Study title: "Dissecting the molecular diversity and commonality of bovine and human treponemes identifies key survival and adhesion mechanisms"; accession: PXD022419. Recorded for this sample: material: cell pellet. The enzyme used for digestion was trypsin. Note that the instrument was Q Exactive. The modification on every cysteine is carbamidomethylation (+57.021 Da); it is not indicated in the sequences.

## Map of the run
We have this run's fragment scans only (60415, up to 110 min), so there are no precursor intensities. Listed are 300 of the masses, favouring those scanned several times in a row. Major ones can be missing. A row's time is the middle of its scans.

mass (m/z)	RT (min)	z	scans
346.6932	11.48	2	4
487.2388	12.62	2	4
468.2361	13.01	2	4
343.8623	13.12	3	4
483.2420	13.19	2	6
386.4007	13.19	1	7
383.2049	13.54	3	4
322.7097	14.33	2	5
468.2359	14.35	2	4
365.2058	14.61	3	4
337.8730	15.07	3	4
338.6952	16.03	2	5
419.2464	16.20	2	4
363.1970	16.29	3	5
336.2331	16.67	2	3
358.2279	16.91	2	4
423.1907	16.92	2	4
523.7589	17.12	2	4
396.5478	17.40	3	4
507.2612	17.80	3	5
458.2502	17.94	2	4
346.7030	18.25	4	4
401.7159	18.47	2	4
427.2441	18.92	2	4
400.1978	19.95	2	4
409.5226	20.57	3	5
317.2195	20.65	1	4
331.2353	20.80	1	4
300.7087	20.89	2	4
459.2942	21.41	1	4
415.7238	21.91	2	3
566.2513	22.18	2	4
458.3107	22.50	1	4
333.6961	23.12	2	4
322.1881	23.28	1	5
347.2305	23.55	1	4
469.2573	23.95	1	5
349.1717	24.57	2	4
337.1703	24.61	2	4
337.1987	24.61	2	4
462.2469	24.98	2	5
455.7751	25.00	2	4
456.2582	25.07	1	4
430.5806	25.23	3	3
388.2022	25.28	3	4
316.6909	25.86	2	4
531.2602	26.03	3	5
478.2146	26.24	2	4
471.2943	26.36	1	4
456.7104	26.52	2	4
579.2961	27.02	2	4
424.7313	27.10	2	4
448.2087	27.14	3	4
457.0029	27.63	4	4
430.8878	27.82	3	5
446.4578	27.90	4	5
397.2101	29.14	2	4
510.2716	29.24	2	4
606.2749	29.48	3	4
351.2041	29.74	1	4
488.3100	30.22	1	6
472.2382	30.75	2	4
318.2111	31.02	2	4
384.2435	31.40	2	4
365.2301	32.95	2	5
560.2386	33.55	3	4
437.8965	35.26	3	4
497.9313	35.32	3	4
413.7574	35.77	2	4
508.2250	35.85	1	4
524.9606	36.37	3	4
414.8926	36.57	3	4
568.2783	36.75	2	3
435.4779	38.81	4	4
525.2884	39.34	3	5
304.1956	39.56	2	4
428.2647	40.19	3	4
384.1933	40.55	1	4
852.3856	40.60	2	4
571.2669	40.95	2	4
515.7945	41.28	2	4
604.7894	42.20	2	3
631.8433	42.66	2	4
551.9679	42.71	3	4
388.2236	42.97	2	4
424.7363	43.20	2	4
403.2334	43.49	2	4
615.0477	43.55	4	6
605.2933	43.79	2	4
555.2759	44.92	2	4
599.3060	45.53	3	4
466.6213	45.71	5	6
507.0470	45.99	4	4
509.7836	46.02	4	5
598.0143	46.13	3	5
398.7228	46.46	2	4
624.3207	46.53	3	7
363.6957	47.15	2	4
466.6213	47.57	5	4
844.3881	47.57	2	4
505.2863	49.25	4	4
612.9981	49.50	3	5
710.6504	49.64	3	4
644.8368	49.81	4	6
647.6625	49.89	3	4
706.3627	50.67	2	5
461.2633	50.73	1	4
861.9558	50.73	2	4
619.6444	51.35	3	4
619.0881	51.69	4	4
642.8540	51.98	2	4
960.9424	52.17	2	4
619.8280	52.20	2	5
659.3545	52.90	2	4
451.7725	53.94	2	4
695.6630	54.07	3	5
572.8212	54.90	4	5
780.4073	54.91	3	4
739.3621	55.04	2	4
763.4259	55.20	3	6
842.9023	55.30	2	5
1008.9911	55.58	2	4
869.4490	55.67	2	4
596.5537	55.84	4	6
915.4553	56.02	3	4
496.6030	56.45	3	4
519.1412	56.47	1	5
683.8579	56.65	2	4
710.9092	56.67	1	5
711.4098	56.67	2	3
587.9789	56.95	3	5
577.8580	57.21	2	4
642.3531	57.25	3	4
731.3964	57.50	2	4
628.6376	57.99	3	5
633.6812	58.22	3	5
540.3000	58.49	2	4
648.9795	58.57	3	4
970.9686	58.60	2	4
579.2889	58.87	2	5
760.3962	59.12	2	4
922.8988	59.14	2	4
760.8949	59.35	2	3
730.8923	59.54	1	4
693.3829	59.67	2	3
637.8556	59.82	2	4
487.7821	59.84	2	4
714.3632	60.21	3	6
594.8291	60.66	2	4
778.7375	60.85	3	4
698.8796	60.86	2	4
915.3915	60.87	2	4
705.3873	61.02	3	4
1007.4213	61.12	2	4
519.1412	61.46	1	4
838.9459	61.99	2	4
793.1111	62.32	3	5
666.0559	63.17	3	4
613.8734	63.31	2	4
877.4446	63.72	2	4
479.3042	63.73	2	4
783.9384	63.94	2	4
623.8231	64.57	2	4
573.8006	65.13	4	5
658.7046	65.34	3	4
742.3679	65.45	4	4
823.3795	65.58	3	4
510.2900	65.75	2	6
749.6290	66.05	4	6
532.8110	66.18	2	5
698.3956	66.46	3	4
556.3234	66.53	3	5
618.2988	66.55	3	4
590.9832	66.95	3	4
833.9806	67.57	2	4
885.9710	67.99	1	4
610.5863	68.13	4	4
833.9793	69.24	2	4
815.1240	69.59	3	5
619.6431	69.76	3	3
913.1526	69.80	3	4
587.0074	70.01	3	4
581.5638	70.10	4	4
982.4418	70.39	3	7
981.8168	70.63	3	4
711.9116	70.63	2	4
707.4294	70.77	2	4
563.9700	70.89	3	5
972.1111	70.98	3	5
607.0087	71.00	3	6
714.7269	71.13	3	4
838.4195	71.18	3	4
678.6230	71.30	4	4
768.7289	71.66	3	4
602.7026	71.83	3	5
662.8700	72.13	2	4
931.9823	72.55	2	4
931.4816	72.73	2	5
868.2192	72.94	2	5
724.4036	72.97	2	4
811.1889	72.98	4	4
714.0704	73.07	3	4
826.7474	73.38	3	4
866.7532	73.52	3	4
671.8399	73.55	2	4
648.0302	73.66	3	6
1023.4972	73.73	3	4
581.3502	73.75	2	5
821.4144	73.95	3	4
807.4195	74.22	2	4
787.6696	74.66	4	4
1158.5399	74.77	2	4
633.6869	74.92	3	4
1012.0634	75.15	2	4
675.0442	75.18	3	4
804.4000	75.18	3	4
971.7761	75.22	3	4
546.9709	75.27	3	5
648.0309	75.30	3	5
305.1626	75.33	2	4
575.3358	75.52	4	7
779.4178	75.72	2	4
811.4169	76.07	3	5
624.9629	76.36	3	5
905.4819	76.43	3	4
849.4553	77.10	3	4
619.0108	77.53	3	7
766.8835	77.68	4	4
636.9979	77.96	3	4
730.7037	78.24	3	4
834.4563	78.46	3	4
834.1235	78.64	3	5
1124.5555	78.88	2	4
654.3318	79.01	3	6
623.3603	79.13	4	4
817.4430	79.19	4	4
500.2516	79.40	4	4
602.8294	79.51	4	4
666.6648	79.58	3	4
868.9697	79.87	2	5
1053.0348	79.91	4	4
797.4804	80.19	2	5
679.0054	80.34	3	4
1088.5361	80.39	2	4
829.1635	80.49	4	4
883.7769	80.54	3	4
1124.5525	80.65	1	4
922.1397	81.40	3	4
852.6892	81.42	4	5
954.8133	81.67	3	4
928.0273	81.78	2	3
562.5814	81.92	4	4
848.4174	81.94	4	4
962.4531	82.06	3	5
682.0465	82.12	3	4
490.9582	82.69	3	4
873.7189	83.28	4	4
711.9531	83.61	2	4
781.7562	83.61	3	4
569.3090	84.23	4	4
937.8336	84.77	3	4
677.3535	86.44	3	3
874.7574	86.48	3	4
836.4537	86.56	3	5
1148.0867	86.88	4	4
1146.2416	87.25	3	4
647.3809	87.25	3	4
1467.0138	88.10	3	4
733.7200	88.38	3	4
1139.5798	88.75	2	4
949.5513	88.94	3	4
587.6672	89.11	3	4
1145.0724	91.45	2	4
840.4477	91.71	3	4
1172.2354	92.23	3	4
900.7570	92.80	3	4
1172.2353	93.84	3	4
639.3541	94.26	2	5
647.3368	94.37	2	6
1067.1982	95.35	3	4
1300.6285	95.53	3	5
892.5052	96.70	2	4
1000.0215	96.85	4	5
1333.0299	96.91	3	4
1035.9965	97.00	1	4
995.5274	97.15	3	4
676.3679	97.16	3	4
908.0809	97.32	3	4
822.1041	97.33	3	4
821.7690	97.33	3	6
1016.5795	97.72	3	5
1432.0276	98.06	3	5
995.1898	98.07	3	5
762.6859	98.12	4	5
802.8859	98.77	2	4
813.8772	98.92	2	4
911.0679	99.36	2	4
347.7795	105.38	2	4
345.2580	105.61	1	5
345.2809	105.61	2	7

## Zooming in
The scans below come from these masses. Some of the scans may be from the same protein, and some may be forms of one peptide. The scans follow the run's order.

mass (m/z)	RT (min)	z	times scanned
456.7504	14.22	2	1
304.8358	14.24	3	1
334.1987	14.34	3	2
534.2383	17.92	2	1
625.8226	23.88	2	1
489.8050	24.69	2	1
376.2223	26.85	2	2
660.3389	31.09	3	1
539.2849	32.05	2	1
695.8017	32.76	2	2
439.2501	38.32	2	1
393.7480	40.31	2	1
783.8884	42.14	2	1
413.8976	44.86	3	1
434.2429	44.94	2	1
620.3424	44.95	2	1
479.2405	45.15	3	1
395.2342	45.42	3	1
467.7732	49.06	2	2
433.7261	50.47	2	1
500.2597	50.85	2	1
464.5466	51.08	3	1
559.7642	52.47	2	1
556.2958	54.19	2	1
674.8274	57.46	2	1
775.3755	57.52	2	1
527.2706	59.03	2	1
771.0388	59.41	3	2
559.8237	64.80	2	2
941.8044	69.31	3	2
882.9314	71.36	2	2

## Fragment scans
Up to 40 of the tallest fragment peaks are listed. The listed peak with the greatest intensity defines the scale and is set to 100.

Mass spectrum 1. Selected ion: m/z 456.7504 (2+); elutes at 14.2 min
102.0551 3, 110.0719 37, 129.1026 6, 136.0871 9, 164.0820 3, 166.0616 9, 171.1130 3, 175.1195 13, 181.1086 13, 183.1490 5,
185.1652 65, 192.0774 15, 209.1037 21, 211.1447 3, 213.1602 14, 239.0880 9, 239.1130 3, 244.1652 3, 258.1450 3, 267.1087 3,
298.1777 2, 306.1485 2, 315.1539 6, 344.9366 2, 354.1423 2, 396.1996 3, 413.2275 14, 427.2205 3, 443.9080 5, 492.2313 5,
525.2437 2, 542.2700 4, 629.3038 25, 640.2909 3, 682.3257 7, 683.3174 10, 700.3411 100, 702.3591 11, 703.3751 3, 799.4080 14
Candidates, best first: {"LVASEHTR": "firm"}
From: Phospholipid-binding domain protein (FUT82_12620, A0A0B7GWB4, Treponema phagedenis)
What each peak is:
immonium E 102.0551
immonium H 110.0719
int(VA) 171.1130
y1 175.1195
a2 185.1652
b2 213.1602
int(HT) 239.1130
int(VAS) 258.1450
int(EH) 267.1087
y5-H2O++ 306.1485
y5++ 315.1539
int(SEH) 354.1423
y3-NH3 396.1996
y3 413.2275
y4-NH3 525.2437
y4 542.2700
y5 629.3038
y6-H2O 682.3257
y6-NH3 683.3174
y6 700.3411
y7 799.4080

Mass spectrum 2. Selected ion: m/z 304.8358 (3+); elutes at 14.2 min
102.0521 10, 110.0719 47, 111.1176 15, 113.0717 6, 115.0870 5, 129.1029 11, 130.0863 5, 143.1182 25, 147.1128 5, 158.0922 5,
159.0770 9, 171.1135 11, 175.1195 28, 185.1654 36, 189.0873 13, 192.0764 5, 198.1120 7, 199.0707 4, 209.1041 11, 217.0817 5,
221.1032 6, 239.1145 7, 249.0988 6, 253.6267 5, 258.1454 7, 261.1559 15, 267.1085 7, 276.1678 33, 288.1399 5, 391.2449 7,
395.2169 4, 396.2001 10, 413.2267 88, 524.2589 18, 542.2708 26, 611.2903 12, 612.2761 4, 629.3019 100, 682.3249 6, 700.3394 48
Same neutral mass as scan 1, at another charge and at about the same time. Recurring here: that scan's y1, y3, y4, y5 and y6.
Candidates, best first: {"LVASEHTR": "firm"}
From: Phospholipid-binding domain protein (FUT82_12620, A0A0B7GWB4, Treponema phagedenis)
What each peak is:
immonium H 110.0719
int(VA-CO) 143.1182
y1-NH3 158.0922
int(AS) 159.0770
int(VA) 171.1135
y1 175.1195
a2 185.1654
int(SE-CO) 189.0873
y3-H2O++ 198.1120
int(SE-H2O) 199.0707
int(SE) 217.0817
int(HT-H2O) 221.1032
int(HT) 239.1145
int(EH-H2O) 249.0988
int(VAS) 258.1454
int(EH) 267.1085
y2 276.1678
y3-H2O 395.2169
y3-NH3 396.2001
y3 413.2267
y4-H2O 524.2589
y4 542.2708
y5-H2O 611.2903
y5-NH3 612.2761
y5 629.3019
y6-H2O 682.3249
y6 700.3394

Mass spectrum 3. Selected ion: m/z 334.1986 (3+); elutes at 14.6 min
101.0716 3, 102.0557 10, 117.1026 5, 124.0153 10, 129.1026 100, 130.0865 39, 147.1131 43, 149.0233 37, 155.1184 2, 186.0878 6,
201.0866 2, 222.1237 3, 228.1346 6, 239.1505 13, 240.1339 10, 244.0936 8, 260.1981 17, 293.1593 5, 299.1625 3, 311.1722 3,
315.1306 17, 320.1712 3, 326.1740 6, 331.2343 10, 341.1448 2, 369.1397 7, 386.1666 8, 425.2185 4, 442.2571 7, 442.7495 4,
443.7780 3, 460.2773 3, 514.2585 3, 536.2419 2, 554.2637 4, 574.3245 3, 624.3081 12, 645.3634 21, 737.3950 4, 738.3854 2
Candidates, best first: {"VQKANEALK": "firm"}
From: Lipoprotein (TPHV1_70014, A0A0B7H2G2, Treponema phagedenis)
What each peak is:
immonium Q 101.0716
immonium E 102.0557
y1-H2O 129.1026
y1-NH3 130.0865
y1 147.1131
b2 228.1346
y2 260.1981
int(ANE) 315.1306
y3 331.2343
int(ANEA) 386.1666
y8-H2O++ 442.2571
y8-NH3++ 442.7495
y4 460.2773
y5 574.3245
y6 645.3634

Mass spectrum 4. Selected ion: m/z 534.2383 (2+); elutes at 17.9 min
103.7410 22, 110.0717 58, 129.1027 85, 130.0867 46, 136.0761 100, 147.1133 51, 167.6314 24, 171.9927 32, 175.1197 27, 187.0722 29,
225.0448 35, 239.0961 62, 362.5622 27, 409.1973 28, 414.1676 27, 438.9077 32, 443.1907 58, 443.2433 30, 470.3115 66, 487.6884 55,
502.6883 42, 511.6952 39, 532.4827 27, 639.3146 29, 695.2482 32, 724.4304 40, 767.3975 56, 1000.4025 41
Candidates, best first: not identified

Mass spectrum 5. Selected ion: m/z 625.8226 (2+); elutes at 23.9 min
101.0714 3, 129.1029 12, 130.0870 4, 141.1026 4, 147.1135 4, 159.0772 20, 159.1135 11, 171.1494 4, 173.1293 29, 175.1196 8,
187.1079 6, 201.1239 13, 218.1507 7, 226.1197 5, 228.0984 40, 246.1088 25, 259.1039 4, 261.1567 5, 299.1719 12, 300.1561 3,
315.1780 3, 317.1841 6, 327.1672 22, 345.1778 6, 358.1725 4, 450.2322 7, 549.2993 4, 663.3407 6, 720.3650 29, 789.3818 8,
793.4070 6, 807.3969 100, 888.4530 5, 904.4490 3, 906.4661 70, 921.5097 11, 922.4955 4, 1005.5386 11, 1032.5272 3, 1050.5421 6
Candidates, best first: {"TGSVVSGNVTSSR": "firm"}
From: Polymer-forming cytoskeletal protein (TPHV1_70086, A0A0B7GXH9, Treponema phagedenis)
What each peak is:
b2 159.0772
int(SV-CO) 159.1135
int(VT-CO) 173.1293
y1 175.1196
int(SV) 187.1079
int(VT) 201.1239
b3-H2O 228.0984
b3 246.1088
int(SGN) 259.1039
a4 317.1841
b4-H2O 327.1672
b4 345.1778
int(VSGN) 358.1725
y4 450.2322
y5 549.2993
y6 663.3407
y7 720.3650
y8-H2O 789.3818
y8 807.3969
y9-H2O 888.4530
y9 906.4661
y10 1005.5386

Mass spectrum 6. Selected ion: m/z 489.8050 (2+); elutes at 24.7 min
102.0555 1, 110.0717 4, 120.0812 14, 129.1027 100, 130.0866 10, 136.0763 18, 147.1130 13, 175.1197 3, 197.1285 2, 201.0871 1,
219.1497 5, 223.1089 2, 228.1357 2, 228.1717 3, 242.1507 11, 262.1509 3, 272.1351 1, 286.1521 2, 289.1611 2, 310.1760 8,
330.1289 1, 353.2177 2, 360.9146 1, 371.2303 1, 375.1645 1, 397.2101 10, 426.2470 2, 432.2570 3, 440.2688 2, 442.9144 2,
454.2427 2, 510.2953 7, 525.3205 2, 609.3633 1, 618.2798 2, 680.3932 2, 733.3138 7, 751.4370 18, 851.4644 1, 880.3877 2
Candidates, best first: {"VKAAVISYK": "firm"}
From: Lipoprotein (TPHV1_70014, A0A0B7H2G2, Treponema phagedenis)
What each peak is:
y1-H2O 129.1027
y1-NH3 130.0866
immonium Y 136.0763
y1 147.1130
b2 228.1717
int(AAV) 242.1507
y2 310.1760
b4-NH3 353.2177
int(AVIS) 371.2303
y3 397.2101
y8++ 440.2688
y4 510.2953
y5 609.3633
y6 680.3932
y7 751.4370

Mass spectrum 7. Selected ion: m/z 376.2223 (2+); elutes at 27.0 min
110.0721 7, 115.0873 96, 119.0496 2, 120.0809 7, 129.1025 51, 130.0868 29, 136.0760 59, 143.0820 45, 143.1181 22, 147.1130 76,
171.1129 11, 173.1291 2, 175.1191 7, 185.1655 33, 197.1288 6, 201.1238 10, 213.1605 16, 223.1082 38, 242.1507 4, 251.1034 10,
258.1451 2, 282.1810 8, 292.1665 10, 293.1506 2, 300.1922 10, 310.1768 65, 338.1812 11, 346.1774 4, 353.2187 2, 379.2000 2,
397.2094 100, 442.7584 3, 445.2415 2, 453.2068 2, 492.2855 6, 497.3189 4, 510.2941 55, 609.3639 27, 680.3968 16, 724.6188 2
Relative to scan 6, this peptide measures about 227.17 Da lighter. Recurring here: that scan's y1, y2, y3, y4, y5 and y6.
Candidates, best first: {"AAVISYK": "firm"}
From: Lipoprotein (TPHV1_70014, A0A0B7H2G2, Treponema phagedenis)
What each peak is:
a2 115.0873
y1-H2O 129.1025
y1-NH3 130.0868
immonium Y 136.0760
b2 143.0820
int(AV-CO) 143.1181
y1 147.1130
int(AV) 171.1129
int(IS-CO) 173.1291
int(VI-CO) 185.1655
int(IS) 201.1238
int(VI) 213.1605
int(SY-CO) 223.1082
b3 242.1507
int(SY) 251.1034
int(VIS-H2O) 282.1810
y2-H2O 292.1665
y2-NH3 293.1506
int(VIS) 300.1922
y2 310.1768
y3-H2O 379.2000
y3 397.2094
y4-H2O 492.2855
y4 510.2941
y5 609.3639
y6 680.3968

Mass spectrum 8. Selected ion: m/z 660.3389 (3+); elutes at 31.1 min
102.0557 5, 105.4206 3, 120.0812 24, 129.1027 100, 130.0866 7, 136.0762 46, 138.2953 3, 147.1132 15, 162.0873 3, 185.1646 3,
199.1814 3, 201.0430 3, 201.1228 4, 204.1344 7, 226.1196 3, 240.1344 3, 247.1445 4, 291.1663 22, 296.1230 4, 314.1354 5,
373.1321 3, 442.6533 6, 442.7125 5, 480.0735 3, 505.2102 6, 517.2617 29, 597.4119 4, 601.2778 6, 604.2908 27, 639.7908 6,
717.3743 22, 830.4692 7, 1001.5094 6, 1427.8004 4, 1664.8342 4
Candidates, best first: {"YKNEEEKEVLLSPESGK": "good"}
From: Ig-like domain-containing protein (TPHV1_280008, A0A0B7GZI3, Treponema phagedenis)
What each peak is:
immonium E 102.0557
y1-H2O 129.1027
y1-NH3 130.0866
immonium Y 136.0762
y1 147.1132
int(LS) 201.1228
y2 204.1344
y3 291.1663
int(SPE-H2O) 296.1230
int(SPE) 314.1354
y5 517.2617
y6 604.2908
y7 717.3743
y8 830.4692

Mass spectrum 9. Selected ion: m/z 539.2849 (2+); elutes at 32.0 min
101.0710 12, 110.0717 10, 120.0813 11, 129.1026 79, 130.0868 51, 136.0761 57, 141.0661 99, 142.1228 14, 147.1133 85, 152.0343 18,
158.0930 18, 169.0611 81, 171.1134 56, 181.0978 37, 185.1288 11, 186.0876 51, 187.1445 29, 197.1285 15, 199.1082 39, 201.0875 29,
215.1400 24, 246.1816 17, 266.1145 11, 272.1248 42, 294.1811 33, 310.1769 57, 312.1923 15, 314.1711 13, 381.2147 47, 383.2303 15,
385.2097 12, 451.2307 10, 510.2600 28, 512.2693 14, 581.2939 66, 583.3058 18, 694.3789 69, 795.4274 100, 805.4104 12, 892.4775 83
Candidates, best first: {"ANPTLAEAYK": "firm"}
From: Outer membrane protein assembly factor BamA (bamA, A0AAE6IUM7, Treponema phagedenis)
What each peak is:
y1-H2O 129.1026
y1-NH3 130.0868
immonium Y 136.0761
y1 147.1133
a2 158.0930
b2-NH3 169.0611
int(PT-CO) 171.1134
int(PT-H2O) 181.0978
int(LA) 185.1288
b2 186.0876
int(TL-CO) 187.1445
int(TL-H2O) 197.1285
int(PT) 199.1082
int(AE) 201.0875
int(TL) 215.1400
b3-NH3 266.1145
int(AEA) 272.1248
int(PTL-H2O) 294.1811
y2 310.1769
int(PTL) 312.1923
int(LAE) 314.1711
y3 381.2147
int(PTLA) 383.2303
int(LAEA) 385.2097
y4 510.2600
int(PTLAE) 512.2693
y5 581.2939
int(PTLAEA) 583.3058
y6 694.3789
y7 795.4274
y8 892.4775

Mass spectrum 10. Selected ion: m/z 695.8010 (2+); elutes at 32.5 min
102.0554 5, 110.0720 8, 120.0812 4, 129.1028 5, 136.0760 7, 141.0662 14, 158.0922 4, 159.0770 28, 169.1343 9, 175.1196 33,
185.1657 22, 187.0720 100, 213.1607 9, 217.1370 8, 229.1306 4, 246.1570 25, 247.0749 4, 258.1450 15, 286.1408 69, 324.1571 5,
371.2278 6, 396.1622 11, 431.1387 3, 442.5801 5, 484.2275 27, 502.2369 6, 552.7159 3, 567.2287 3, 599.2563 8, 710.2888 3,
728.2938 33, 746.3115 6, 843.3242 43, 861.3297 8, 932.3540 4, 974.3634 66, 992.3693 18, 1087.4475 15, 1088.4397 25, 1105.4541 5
Candidates, best first: {"GEVIMDEDAYAR plus a sodium ion in place of a proton (+21.982 Da), site not determined": "good"}
From: Lipoprotein (TPHV1_70014, A0A0B7H2G2, Treponema phagedenis)
What each peak is:
immonium E 102.0554
immonium Y 136.0760
y1-NH3 158.0922
a2 159.0770
y1 175.1196
int(VI-CO) 185.1657
b2 187.0720
int(VI) 213.1607
y2-NH3 229.1306
y2 246.1570
int(MD) 247.0749
a3 258.1450
b3 286.1408
y5-H2O 599.2563
y6-H2O 728.2938
y6 746.3115
y7-H2O 843.3242
y7 861.3297
y8-H2O 974.3634
y9-H2O 1087.4475
y9-NH3 1088.4397
y9 1105.4541

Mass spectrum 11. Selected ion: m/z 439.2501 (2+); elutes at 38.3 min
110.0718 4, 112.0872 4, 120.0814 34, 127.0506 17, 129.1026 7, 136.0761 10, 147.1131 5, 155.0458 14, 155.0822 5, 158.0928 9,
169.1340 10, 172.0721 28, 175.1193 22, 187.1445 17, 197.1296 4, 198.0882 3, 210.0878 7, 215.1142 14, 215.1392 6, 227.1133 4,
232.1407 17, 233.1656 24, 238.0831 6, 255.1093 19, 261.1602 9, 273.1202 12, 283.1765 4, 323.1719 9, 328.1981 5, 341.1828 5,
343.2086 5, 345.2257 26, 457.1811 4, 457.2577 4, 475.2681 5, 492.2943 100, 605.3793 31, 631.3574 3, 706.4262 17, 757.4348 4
Candidates, best first: {"GNTIFIGR": "firm"}
From: Phospholipid-binding domain protein (FUT82_12620, A0A0B7GWB4, Treponema phagedenis)
What each peak is:
immonium R-NH3 112.0872
immonium F 120.0814
b2-NH3 155.0458
y1-NH3 158.0928
b2 172.0721
y1 175.1193
int(TI-CO) 187.1445
int(TI-H2O) 197.1296
y2-NH3 215.1142
int(TI) 215.1392
y2 232.1407
int(IF-CO) 233.1656
b3-H2O 255.1093
int(IF) 261.1602
b3 273.1202
y3-NH3 328.1981
y3 345.2257
y4-NH3 475.2681
y4 492.2943
y5 605.3793
y6 706.4262

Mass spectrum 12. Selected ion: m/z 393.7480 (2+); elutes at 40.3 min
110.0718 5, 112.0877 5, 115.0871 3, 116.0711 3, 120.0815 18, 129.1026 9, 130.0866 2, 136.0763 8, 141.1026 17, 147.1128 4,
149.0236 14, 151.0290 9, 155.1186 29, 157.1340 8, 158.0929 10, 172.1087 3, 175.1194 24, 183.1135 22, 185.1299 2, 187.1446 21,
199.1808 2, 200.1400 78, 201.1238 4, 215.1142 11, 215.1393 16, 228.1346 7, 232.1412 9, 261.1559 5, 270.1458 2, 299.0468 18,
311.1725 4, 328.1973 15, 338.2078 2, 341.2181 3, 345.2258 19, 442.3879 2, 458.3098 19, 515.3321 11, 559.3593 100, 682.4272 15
Candidates, best first: {"NITILGR": "firm"}
From: Polymer-forming cytoskeletal protein (TPHV1_70086, A0A0B7GXH9, Treponema phagedenis)
What each peak is:
immonium R-NH3 112.0877
y1-NH3 158.0929
y1 175.1194
int(IT-CO) 187.1446
a2 200.1400
y2-NH3 215.1142
int(IT) 215.1393
b2 228.1346
y2 232.1412
b3-H2O 311.1725
y3-NH3 328.1973
y3 345.2258
y4 458.3098
y5 559.3593

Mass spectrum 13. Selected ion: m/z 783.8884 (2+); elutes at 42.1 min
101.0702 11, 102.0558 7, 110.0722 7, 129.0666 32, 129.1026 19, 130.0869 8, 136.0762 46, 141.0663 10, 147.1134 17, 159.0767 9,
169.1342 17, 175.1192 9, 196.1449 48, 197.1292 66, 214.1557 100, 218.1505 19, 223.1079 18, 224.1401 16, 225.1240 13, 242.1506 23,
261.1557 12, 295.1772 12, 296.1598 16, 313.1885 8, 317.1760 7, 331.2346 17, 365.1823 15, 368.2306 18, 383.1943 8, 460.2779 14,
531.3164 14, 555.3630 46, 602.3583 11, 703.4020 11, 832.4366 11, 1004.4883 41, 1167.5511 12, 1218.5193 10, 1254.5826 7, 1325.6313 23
Candidates, best first: {"QIASYGDETAAELAK": "firm"}
From: Phospholipid-binding domain protein (FUT82_12620, A0A0B7GWB4, Treponema phagedenis)
What each peak is:
a1 101.0702
immonium E 102.0558
y1-H2O 129.1026
y1-NH3 130.0869
immonium Y 136.0762
int(AS-H2O) 141.0663
y1 147.1134
int(AS) 159.0767
a2 214.1557
y2 218.1505
b2-H2O 224.1401
b2-NH3 225.1240
b2 242.1506
b3-H2O 295.1772
b3-NH3 296.1598
b3 313.1885
y3 331.2346
b4-NH3 383.1943
y4 460.2779
y5 531.3164
y6 602.3583
y7 703.4020
y8 832.4366
y10 1004.4883
y11 1167.5511
b12-H2O 1218.5193
y12 1254.5826
y13 1325.6313

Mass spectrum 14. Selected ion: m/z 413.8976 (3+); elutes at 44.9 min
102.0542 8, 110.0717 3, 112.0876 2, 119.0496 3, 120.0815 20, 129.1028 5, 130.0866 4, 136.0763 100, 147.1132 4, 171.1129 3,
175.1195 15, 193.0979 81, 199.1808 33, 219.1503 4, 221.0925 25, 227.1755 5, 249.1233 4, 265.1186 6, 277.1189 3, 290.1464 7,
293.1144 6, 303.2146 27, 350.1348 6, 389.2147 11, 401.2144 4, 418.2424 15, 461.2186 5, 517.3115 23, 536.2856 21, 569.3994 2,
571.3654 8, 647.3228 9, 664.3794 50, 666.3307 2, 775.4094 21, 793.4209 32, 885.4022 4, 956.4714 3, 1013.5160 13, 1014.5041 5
Candidates, best first: {"LLGYEFVDRK": "firm"}
From: Phospholipid-binding domain protein (FUT82_12620, A0A0B7GWB4, Treponema phagedenis)
What each peak is:
immonium E 102.0542
immonium R-NH3 112.0876
immonium F 120.0815
y1-H2O 129.1028
y1-NH3 130.0866
immonium Y 136.0763
y1 147.1132
int(LG) 171.1129
int(GY-CO) 193.0979
a2 199.1808
int(GY) 221.0925
b2 227.1755
int(EF-CO) 249.1233
int(YE-CO) 265.1186
int(EF) 277.1189
int(YE) 293.1144
y2 303.2146
int(GYE) 350.1348
y3-NH3 401.2144
y3 418.2424
y4 517.3115
y5 664.3794
y6-H2O 775.4094
y6 793.4209
y8 1013.5160

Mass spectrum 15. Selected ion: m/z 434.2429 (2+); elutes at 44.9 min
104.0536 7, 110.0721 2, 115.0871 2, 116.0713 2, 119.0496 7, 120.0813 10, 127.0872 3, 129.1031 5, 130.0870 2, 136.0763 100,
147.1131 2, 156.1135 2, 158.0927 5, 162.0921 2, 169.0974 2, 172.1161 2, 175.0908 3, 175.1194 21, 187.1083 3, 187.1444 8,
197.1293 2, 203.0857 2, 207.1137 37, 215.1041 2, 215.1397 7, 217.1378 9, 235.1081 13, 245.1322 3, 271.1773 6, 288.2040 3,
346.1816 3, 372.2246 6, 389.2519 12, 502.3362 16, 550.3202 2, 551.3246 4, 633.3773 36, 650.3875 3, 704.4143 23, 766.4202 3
Candidates, best first: {"YAMITLR": "firm"}
From: Outer membrane protein assembly factor BamA (bamA, A0AAE6IUM7, Treponema phagedenis)
What each peak is:
immonium M 104.0536
immonium Y 136.0763
y1-NH3 158.0927
int(AM-CO) 175.0908
y1 175.1194
int(IT-CO) 187.1444
int(IT-H2O) 197.1293
int(AM) 203.0857
a2 207.1137
int(IT) 215.1397
int(MI-CO) 217.1378
b2 235.1081
int(MI) 245.1322
y2-NH3 271.1773
y2 288.2040
int(MIT) 346.1816
y3-NH3 372.2246
y3 389.2519
y4 502.3362
y5 633.3773
y6 704.4143

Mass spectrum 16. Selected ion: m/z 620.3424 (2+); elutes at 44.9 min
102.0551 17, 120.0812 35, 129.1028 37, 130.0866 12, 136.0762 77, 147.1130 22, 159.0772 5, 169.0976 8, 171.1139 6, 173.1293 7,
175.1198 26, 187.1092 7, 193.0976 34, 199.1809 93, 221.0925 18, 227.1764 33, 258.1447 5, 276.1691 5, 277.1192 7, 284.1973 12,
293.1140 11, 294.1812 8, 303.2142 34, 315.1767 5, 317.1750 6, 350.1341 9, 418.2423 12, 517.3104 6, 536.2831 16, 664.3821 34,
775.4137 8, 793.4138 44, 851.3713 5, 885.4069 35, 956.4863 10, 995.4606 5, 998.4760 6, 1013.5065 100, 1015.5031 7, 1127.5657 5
The same neutral mass as scan 14, in a different charge state and at about the same time. Recurring here: that scan's b2, y1, y2, y3, y4, y5 and y8.
Candidates, best first: {"LLGYEFVDRK": "firm"}
From: Phospholipid-binding domain protein (FUT82_12620, A0A0B7GWB4, Treponema phagedenis)
What each peak is:
immonium E 102.0551
immonium F 120.0812
y1-H2O 129.1028
y1-NH3 130.0866
immonium Y 136.0762
y1 147.1130
int(LG) 171.1139
int(GY-CO) 193.0976
a2 199.1809
int(GY) 221.0925
b2 227.1764
int(EF) 277.1192
b3 284.1973
int(YE) 293.1140
y2 303.2142
int(GYE) 350.1341
y3 418.2423
y4 517.3104
y5 664.3821
y6-H2O 775.4137
y7 956.4863
y8 1013.5065

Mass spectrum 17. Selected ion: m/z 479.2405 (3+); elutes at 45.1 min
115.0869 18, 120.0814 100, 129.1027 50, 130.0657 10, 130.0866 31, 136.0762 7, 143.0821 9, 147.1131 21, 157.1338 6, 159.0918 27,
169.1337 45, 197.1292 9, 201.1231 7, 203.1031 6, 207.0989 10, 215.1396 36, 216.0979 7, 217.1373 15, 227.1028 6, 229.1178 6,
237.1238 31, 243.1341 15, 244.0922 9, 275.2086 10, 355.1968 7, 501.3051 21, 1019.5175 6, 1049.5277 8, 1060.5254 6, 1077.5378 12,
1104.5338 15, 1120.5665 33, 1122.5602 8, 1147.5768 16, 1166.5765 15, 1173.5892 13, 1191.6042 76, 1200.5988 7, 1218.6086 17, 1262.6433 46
Candidates, best first: {"LMNEFNWPEKK": "good"}
From: Phospholipid-binding domain protein (FUT82_12620, A0A0B7GWB4, Treponema phagedenis)
What each peak is:
immonium F 120.0814
y1-H2O 129.1027
y1-NH3 130.0866
y1 147.1131
immonium W 159.0918
a2 217.1373
y2 275.2086
int(PEK) 355.1968
y4 501.3051
y8-NH3 1060.5254
y8 1077.5378
y9-H2O 1173.5892

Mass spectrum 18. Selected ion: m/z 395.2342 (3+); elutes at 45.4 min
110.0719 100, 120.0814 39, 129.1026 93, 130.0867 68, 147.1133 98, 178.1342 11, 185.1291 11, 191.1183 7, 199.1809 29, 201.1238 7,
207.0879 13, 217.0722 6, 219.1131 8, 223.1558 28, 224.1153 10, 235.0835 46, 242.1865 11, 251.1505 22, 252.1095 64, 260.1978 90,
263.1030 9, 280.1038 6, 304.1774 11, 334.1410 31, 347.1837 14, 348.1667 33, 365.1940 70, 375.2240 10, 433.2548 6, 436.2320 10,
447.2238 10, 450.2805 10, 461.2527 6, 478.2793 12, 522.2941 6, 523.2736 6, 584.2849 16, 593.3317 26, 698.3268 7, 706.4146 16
Candidates, best first: {"IINHIAFDLK": "firm"}
From: Phospholipid-binding domain protein (FUT82_12620, A0A0B7GWB4, Treponema phagedenis)
What each peak is:
immonium H 110.0719
immonium F 120.0814
y1-H2O 129.1026
y1-NH3 130.0867
y1 147.1133
int(IA) 185.1291
int(AF-CO) 191.1183
a2 199.1809
int(AF) 219.1131
int(HI-CO) 223.1558
int(NH-CO) 224.1153
y2-H2O 242.1865
int(HI) 251.1505
int(NH) 252.1095
y2 260.1978
int(FD) 263.1030
int(AFD) 334.1410
int(INH) 365.1940
y3 375.2240
int(NHIA) 436.2320
int(IAFD) 447.2238
a4 450.2805
b4-NH3 461.2527
b4 478.2793
y4 522.2941
y5 593.3317
y6 706.4146

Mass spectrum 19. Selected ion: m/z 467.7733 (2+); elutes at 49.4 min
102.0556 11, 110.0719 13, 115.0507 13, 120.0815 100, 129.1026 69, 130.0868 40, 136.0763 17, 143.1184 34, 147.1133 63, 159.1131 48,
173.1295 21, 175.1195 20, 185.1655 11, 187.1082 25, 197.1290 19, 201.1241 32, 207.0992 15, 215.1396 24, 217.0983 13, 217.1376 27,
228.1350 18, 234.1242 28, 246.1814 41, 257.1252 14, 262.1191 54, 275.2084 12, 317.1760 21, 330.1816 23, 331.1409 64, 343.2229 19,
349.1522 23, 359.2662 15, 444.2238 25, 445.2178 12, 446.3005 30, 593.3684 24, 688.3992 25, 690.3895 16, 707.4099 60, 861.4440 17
Candidates, best first: {"GGINFSLVK": "firm"}
From: Outer membrane protein assembly factor BamA (bamA, A0AAE6IUM7, Treponema phagedenis)
What each peak is:
b2 115.0507
immonium F 120.0815
y1-H2O 129.1026
y1-NH3 130.0868
y1 147.1133
y4-NH3++ 215.1396
b3 228.1350
y2 246.1814
int(NFS-H2O) 331.1409
int(NFS) 349.1522
y3 359.2662
y4 446.3005
y5 593.3684
y6-NH3 690.3895
y6 707.4099

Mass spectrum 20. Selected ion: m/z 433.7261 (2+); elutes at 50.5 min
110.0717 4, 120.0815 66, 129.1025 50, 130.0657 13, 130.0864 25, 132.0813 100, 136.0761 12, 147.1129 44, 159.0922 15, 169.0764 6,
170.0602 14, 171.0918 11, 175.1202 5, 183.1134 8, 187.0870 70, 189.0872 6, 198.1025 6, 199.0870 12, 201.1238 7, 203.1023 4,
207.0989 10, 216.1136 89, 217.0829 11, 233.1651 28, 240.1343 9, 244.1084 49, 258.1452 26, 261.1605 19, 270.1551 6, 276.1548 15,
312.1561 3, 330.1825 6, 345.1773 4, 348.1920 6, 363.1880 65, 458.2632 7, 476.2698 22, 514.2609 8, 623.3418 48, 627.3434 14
Candidates, best first: {"GWFLSEK": "firm"}
From: Outer membrane protein assembly factor BamA (bamA, A0AAE6IUM7, Treponema phagedenis)
What each peak is:
immonium F 120.0815
y1-H2O 129.1025
y1-NH3 130.0864
y1 147.1129
immonium W 159.0922
int(LS-H2O) 183.1134
int(SE-CO) 189.0872
int(LS) 201.1238
a2 216.1136
int(SE) 217.0829
int(FL-CO) 233.1651
b2 244.1084
y2-H2O 258.1452
int(FL) 261.1605
y2 276.1548
int(FLS-H2O) 330.1825
y3-H2O 345.1773
int(FLS) 348.1920
y3 363.1880
y4-H2O 458.2632
y4 476.2698
y5 623.3418

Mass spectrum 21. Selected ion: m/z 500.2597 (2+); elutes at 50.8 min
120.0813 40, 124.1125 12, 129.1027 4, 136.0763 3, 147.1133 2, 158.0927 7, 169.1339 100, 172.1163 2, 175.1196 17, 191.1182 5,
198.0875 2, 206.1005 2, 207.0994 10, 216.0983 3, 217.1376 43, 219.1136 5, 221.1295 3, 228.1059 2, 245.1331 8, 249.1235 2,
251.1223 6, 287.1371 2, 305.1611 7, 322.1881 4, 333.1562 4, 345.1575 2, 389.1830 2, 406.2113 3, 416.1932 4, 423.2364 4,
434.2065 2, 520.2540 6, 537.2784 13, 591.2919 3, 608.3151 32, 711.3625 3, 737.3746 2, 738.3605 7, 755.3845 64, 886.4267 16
Candidates, best first: {"LMFANTFR": "firm"}
From: Outer membrane protein assembly factor BamA (bamA, A0AAE6IUM7, Treponema phagedenis)
What each peak is:
immonium F 120.0813
y1-NH3 158.0927
y1 175.1196
int(FA-CO) 191.1182
int(NT-H2O) 198.0875
int(NT) 216.0983
a2 217.1376
int(FA) 219.1136
int(TF-CO) 221.1295
b2 245.1331
int(TF) 249.1235
int(ANT) 287.1371
y2-NH3 305.1611
y2 322.1881
int(FAN) 333.1562
y3-NH3 406.2113
y3 423.2364
int(FANT) 434.2065
y4-NH3 520.2540
y4 537.2784
y5-NH3 591.2919
y5 608.3151
y6-H2O 737.3746
y6-NH3 738.3605
y6 755.3845
y7 886.4267

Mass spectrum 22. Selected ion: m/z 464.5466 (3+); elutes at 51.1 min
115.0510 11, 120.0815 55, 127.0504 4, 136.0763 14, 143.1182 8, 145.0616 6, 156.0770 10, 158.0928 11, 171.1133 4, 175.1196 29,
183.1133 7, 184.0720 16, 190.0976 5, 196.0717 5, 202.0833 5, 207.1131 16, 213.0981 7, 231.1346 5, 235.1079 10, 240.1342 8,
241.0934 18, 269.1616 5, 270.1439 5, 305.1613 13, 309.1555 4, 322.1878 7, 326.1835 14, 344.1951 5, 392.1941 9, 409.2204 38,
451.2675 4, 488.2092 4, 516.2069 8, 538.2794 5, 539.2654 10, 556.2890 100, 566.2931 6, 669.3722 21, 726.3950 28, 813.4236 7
Candidates, best first: {"DRDEYFDYLR": "good"}
From: Phospholipid-binding domain protein (FUT82_12620, A0A0B7GWB4, Treponema phagedenis)
What each peak is:
immonium F 120.0815
immonium Y 136.0763
y1-NH3 158.0928
y1 175.1196
y3 451.2675
a4 488.2092
b4 516.2069
y4 566.2931
Probable co-eluting peptide: GGSGLFSFR, 2+, precursor 464.24. Ions: b2 115.0510, b3 202.0833, y2 322.1878, y3 409.2204, y4 556.2890, y5 669.3722, y6 726.3950, y7 813.4236

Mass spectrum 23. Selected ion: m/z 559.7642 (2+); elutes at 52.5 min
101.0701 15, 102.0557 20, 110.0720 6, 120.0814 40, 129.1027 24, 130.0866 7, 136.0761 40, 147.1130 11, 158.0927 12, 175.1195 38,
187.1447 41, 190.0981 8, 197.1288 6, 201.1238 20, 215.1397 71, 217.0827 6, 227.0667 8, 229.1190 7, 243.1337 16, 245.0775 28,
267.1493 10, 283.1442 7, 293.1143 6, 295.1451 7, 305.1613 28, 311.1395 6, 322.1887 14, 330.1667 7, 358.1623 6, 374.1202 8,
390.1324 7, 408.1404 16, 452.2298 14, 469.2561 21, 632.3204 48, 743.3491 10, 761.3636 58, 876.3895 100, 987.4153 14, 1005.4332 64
Candidates, best first: {"IEDEYFFR": "firm"}
From: Outer membrane protein assembly factor BamA (bamA, A0AAE6IUM7, Treponema phagedenis)
What each peak is:
immonium E 102.0557
immonium F 120.0814
immonium Y 136.0761
y1-NH3 158.0927
y1 175.1195
a2 215.1397
int(ED-CO) 217.0827
int(ED-H2O) 227.0667
b2 243.1337
int(ED) 245.0775
int(FF-CO) 267.1493
int(YF-CO) 283.1442
int(EY) 293.1143
int(FF) 295.1451
y2-NH3 305.1613
int(YF) 311.1395
y2 322.1887
a3 330.1667
b3 358.1623
int(EDE) 374.1202
int(DEY-H2O) 390.1324
int(DEY) 408.1404
y3-NH3 452.2298
y3 469.2561
y4 632.3204
y5-H2O 743.3491
y5 761.3636
y6 876.3895
y7-H2O 987.4153
y7 1005.4332

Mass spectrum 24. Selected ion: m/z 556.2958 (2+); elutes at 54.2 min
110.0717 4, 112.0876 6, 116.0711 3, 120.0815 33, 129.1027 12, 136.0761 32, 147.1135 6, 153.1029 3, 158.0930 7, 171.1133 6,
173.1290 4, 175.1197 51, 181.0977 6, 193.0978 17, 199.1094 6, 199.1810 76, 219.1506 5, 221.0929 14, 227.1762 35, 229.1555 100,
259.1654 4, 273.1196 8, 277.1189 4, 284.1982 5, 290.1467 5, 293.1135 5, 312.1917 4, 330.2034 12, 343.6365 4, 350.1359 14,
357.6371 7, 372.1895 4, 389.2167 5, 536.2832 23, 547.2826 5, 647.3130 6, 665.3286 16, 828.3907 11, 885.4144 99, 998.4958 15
Against scan 16, the neutral mass is about 128.09 Da lighter. Recurring here: that scan's b2 and b3. Moved by the same mass: scan 16's y2 to 175.1197 (y1 here), y3 to 290.1467 (y2 here), y4 to 389.2167 (y3 here), y5 to 536.2832 (y4 here), y7 to 828.3907 (y6 here).
Candidates, best first: {"LLGYEFVDR": "firm"}
From: Phospholipid-binding domain protein (FUT82_12620, A0A0B7GWB4, Treponema phagedenis)
What each peak is:
immonium R-NH3 112.0876
immonium F 120.0815
immonium Y 136.0761
y1-NH3 158.0930
int(LG) 171.1133
y1 175.1197
int(GY-CO) 193.0978
a2 199.1810
int(GY) 221.0929
b2 227.1762
y2-NH3 273.1196
int(EF) 277.1189
b3 284.1982
y2 290.1467
int(YE) 293.1135
int(GYE) 350.1359
y3-NH3 372.1895
y3 389.2167
y4 536.2832
y5-H2O 647.3130
y5 665.3286
y6 828.3907
y7 885.4144
y8 998.4958

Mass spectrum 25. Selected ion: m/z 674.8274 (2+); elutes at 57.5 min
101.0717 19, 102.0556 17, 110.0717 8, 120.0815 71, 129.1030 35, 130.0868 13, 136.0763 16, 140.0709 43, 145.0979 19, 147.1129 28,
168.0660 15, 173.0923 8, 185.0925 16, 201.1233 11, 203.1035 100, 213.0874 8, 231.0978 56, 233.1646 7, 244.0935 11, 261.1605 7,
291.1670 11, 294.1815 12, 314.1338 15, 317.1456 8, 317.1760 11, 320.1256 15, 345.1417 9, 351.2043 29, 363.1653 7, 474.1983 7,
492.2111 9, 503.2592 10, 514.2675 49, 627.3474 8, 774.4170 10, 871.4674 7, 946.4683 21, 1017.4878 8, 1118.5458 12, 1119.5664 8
Candidates, best first: {"TETAGDFIYGFK": "firm"}
From: Ig-like domain-containing protein (TPHV1_280008, A0A0B7GZI3, Treponema phagedenis)
What each peak is:
immonium E 102.0556
immonium F 120.0815
y1-H2O 129.1030
y1-NH3 130.0868
immonium Y 136.0763
int(TA-CO) 145.0979
y1 147.1129
int(TA) 173.0923
a2 203.1035
b2-H2O 213.0874
b2 231.0978
int(FI-CO) 233.1646
int(AGD) 244.0935
int(FI) 261.1605
y2 294.1815
b3-H2O 314.1338
int(GDF) 320.1256
int(TAGD) 345.1417
y3 351.2043
y4 514.2675
y5 627.3474
y6 774.4170
y8 946.4683
y10 1118.5458

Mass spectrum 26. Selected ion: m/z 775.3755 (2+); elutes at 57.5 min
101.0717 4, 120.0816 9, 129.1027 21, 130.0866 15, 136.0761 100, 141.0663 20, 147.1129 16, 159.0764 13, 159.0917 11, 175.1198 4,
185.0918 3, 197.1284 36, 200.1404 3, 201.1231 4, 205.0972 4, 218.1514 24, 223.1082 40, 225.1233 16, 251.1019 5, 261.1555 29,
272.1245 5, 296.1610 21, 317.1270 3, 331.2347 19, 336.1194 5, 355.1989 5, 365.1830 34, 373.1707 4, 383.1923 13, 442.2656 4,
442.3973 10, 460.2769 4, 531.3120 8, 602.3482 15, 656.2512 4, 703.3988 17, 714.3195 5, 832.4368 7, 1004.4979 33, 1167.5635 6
Relative to scan 13, this peptide measures about 17.03 Da lighter. Recurring here: scan 13's y3, y4, y5, y6, y7, y8, y10 and y11. Shifted by that mass: that scan's b2 to 225.1233, b3 to 296.1610.
Candidates, best first: {"(-17.03)-QIASYGDETAAELAK": "firm"}
From: Phospholipid-binding domain protein (FUT82_12620, A0A0B7GWB4, Treponema phagedenis)
What each peak is:
immonium Q 101.0717
y1-H2O 129.1027
y1-NH3 130.0866
immonium Y 136.0761
int(AS-H2O) 141.0663
y1 147.1129
int(AS) 159.0764
a2 197.1284
y2-H2O 200.1404
y2-NH3 201.1231
y2 218.1514
int(SY-CO) 223.1082
b2 225.1233
int(SY) 251.1019
int(AAE) 272.1245
b3 296.1610
y3 331.2347
int(YGD) 336.1194
a4 355.1989
b4-H2O 365.1830
int(ETAA) 373.1707
b4 383.1923
y4-H2O 442.2656
y4 460.2769
y5 531.3120
y6 602.3482
y7 703.3988
y8 832.4368
y10 1004.4979
y11 1167.5635

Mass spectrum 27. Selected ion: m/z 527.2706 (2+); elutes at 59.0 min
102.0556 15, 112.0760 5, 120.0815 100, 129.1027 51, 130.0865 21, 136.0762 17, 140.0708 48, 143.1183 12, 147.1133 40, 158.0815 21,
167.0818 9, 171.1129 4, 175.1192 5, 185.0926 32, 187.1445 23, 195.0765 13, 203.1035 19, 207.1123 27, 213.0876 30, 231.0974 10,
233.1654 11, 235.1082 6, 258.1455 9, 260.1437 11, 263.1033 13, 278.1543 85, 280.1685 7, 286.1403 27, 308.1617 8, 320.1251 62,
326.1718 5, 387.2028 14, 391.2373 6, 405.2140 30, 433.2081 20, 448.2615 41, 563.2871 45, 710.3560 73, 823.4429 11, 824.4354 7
Candidates, best first: {"ETIFDGIMK": "firm"}
From: Polymer-forming cytoskeletal protein (TPHV1_70086, A0A0B7GXH9, Treponema phagedenis)
What each peak is:
a1 102.0556
immonium F 120.0815
y1-H2O 129.1027
y1-NH3 130.0865
int(GI-CO) 143.1183
y1 147.1133
int(GI) 171.1129
a2 203.1035
b2-H2O 213.0876
b2 231.0974
int(FD-CO) 235.1082
y2-H2O 260.1437
int(FD) 263.1033
y2 278.1543
int(DGI) 286.1403
int(FDG) 320.1251
b3-H2O 326.1718
y3 391.2373
int(IFDG) 433.2081
y4 448.2615
y5 563.2871
y6 710.3560
y7 823.4429

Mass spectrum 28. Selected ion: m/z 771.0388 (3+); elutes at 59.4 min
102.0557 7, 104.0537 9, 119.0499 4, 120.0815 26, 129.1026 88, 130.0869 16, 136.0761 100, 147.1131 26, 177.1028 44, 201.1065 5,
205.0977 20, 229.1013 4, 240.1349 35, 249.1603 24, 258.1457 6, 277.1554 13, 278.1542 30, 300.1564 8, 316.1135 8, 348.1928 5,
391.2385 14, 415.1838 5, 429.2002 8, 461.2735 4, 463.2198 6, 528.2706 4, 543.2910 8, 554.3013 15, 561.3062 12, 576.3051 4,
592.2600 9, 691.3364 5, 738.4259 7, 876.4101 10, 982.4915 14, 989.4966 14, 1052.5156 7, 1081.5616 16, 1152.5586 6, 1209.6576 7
Candidates, best first: {"YLYSNQDVLYPMFTDKDAK": "good"}
From: Outer membrane protein assembly factor BamA (bamA, A0AAE6IUM7, Treponema phagedenis)
What each peak is:
immonium M 104.0537
immonium F 120.0815
y1-H2O 129.1026
y1-NH3 130.0869
immonium Y 136.0761
y1 147.1131
a2 249.1603
b2 277.1554
y4 461.2735
y5 576.3051
y9 1052.5156
Probable co-eluting peptide: GFEKVEDALYLMK, 2+, precursor 771.90. Ions: b2 205.0977, y2 278.1542, y3 391.2385, y4 554.3013, b5 561.3062, y6 738.4259, b8 876.4101, y8 982.4915, b9 989.4966, y9 1081.5616, b10 1152.5586, y10 1209.6576

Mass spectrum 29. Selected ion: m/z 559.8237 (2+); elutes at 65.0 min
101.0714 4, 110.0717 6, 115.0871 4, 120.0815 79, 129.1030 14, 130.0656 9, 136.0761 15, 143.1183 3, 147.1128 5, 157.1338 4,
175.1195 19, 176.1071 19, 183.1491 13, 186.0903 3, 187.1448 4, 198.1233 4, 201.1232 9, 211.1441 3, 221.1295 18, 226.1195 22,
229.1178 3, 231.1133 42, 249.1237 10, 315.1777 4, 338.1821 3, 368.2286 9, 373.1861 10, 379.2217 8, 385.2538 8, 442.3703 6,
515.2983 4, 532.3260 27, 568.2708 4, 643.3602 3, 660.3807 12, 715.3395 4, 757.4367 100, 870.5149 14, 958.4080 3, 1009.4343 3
Candidates, best first: {"FTLPQFPLR": "firm"}
From: Outer membrane protein assembly factor BamA (bamA, A0AAE6IUM7, Treponema phagedenis)
What each peak is:
immonium Q 101.0714
immonium F 120.0815
y1 175.1195
int(LP-CO) 183.1491
int(PQ-CO) 198.1233
int(LP) 211.1441
a2 221.1295
int(PQ) 226.1195
b2-H2O 231.1133
b2 249.1237
y3-NH3 368.2286
int(PQF) 373.1861
y6++ 379.2217
y3 385.2538
y4-NH3 515.2983
y4 532.3260
y5-NH3 643.3602
y5 660.3807
y6 757.4367
y7 870.5149

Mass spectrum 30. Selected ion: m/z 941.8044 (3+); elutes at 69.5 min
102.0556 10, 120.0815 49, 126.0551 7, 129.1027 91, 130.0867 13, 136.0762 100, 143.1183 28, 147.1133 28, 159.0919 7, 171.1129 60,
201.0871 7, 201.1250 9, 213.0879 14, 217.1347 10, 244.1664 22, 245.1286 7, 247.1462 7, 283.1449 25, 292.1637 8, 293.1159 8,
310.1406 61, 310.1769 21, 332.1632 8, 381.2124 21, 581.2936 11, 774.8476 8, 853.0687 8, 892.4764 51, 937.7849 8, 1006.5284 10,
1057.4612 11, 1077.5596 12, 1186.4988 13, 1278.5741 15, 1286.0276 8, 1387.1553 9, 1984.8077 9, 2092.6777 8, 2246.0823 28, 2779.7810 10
Compared with scan 9, the neutral mass is about 1745.84 Da heavier. Recurring here: scan 9's y1, y2, y3, y5 and y8.
Candidates, best first: {"GLVPPDPFSTWEEYKANPTLAEAYK": "good"}
From: Outer membrane protein assembly factor BamA (bamA, A0AAE6IUM7, Treponema phagedenis)
What each peak is:
immonium E 102.0556
immonium F 120.0815
y1-H2O 129.1027
y1-NH3 130.0867
immonium Y 136.0762
a2 143.1183
y1 147.1133
immonium W 159.0919
b2 171.1129
int(AE) 201.0871
int(PD) 213.0879
int(PF-CO) 217.1347
int(PF) 245.1286
y2-H2O 292.1637
int(EY) 293.1159
int(PPD) 310.1406
y2 310.1769
int(PFS) 332.1632
y3 381.2124
y5 581.2936
y8 892.4764
y9 1006.5284
y10 1077.5596

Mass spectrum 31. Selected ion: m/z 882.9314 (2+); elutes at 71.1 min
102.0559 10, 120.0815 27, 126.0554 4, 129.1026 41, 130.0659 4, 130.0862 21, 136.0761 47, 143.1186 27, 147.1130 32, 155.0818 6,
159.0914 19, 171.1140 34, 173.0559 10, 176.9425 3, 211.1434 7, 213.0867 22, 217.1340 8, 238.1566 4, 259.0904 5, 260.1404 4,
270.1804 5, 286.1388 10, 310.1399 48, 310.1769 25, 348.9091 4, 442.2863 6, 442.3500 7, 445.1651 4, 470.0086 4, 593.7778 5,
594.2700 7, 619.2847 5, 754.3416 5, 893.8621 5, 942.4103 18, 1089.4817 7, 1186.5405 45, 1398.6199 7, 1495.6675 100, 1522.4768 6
Compared with scan 30, the neutral mass is about 1058.54 Da lighter. The peaks in common include that scan's b2, y1 and y2.
Candidates, best first: {"GLVPPDPFSTWEEYK": "firm"}
From: Outer membrane protein assembly factor BamA (bamA, A0AAE6IUM7, Treponema phagedenis)
What each peak is:
immonium E 102.0559
immonium F 120.0815
y1-H2O 129.1026
y1-NH3 130.0862
immonium Y 136.0761
a2 143.1186
y1 147.1130
immonium W 159.0914
b2 171.1140
int(PD) 213.0867
int(EE) 259.0904
b3 270.1804
int(PPD) 310.1399
y2 310.1769
y9++ 593.7778
int(PFSTW) 619.2847
y5 754.3416
y7 942.4103
y8 1089.4817
y9 1186.5405
y11 1398.6199
y12 1495.6675

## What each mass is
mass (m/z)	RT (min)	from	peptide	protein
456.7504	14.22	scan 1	LVASEHTR	Phospholipid-binding domain protein (A0A0B7GWB4)
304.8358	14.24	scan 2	LVASEHTR	Phospholipid-binding domain protein (A0A0B7GWB4)
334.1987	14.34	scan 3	VQKANEALK	Lipoprotein (A0A0B7H2G2)
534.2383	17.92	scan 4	unlabelled	-
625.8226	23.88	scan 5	TGSVVSGNVTSSR	Polymer-forming cytoskeletal protein (A0A0B7GXH9)
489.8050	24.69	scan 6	VKAAVISYK	Lipoprotein (A0A0B7H2G2)
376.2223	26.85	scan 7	AAVISYK	Lipoprotein (A0A0B7H2G2)
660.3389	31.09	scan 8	YKNEEEKEVLLSPESGK	Ig-like domain-containing protein (A0A0B7GZI3)
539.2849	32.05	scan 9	ANPTLAEAYK	bamA
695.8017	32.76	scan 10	GEVIMDEDAYAR plus a sodium ion in place of a proton (+21.982 Da), site not determined	Lipoprotein (A0A0B7H2G2)
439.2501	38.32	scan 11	GNTIFIGR	Phospholipid-binding domain protein (A0A0B7GWB4)
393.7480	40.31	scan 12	NITILGR	Polymer-forming cytoskeletal protein (A0A0B7GXH9)
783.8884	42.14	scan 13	QIASYGDETAAELAK	Phospholipid-binding domain protein (A0A0B7GWB4)
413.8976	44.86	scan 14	LLGYEFVDRK	Phospholipid-binding domain protein (A0A0B7GWB4)
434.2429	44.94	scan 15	YAMITLR	bamA
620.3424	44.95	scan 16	LLGYEFVDRK	Phospholipid-binding domain protein (A0A0B7GWB4)
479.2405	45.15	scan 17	LMNEFNWPEKK	Phospholipid-binding domain protein (A0A0B7GWB4)
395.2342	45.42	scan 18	IINHIAFDLK	Phospholipid-binding domain protein (A0A0B7GWB4)
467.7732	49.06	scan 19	GGINFSLVK	bamA
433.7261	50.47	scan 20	GWFLSEK	bamA
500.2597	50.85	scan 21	LMFANTFR	bamA
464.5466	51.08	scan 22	DRDEYFDYLR	Phospholipid-binding domain protein (A0A0B7GWB4)
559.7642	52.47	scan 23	IEDEYFFR	bamA
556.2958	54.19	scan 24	LLGYEFVDR	Phospholipid-binding domain protein (A0A0B7GWB4)
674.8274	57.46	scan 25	TETAGDFIYGFK	Ig-like domain-containing protein (A0A0B7GZI3)
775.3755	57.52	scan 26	(-17.03)-QIASYGDETAAELAK	Phospholipid-binding domain protein (A0A0B7GWB4)
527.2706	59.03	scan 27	ETIFDGIMK	Polymer-forming cytoskeletal protein (A0A0B7GXH9)
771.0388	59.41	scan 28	YLYSNQDVLYPMFTDKDAK	bamA
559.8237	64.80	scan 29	FTLPQFPLR	bamA
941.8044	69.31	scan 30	GLVPPDPFSTWEEYKANPTLAEAYK	bamA
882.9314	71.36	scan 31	GLVPPDPFSTWEEYK	bamA

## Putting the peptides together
- Scans 1, 2, 11, 13, 14, 16, 17, 18, 22, 24 and 26: 8 peptides of Phospholipid-binding domain protein (FUT82_12620, A0A0B7GWB4, Treponema phagedenis). These scans cover residues 9-33, 66-75, 85-92, 109-116, 120-130 and 207-216 of its 273 residues.
- Scans 3, 6, 7 and 10: 4 peptides of Lipoprotein (TPHV1_70014, A0A0B7H2G2, Treponema phagedenis). These scans cover residues 78-86, 96-104 and 119-130 of its 141 residues.
- Scans 5, 12 and 27: 3 peptides of Polymer-forming cytoskeletal protein (TPHV1_70086, A0A0B7GXH9, Treponema phagedenis). These scans cover residues 41-56 and 115-127 of its 167 residues.
- Scans 8 and 25: 2 peptides of Ig-like domain-containing protein (TPHV1_280008, A0A0B7GZI3, Treponema phagedenis). These scans cover residues 3-14 and 62-78 of its 2527 residues.
- Scans 9, 15, 19, 20, 21, 23, 28, 29, 30 and 31: 10 peptides of Outer membrane protein assembly factor BamA (bamA, A0AAE6IUM7, Treponema phagedenis). These scans cover residues 508-526, 530-554, 576-591, 637-643, 653-660 and 784-800 of its 827 residues.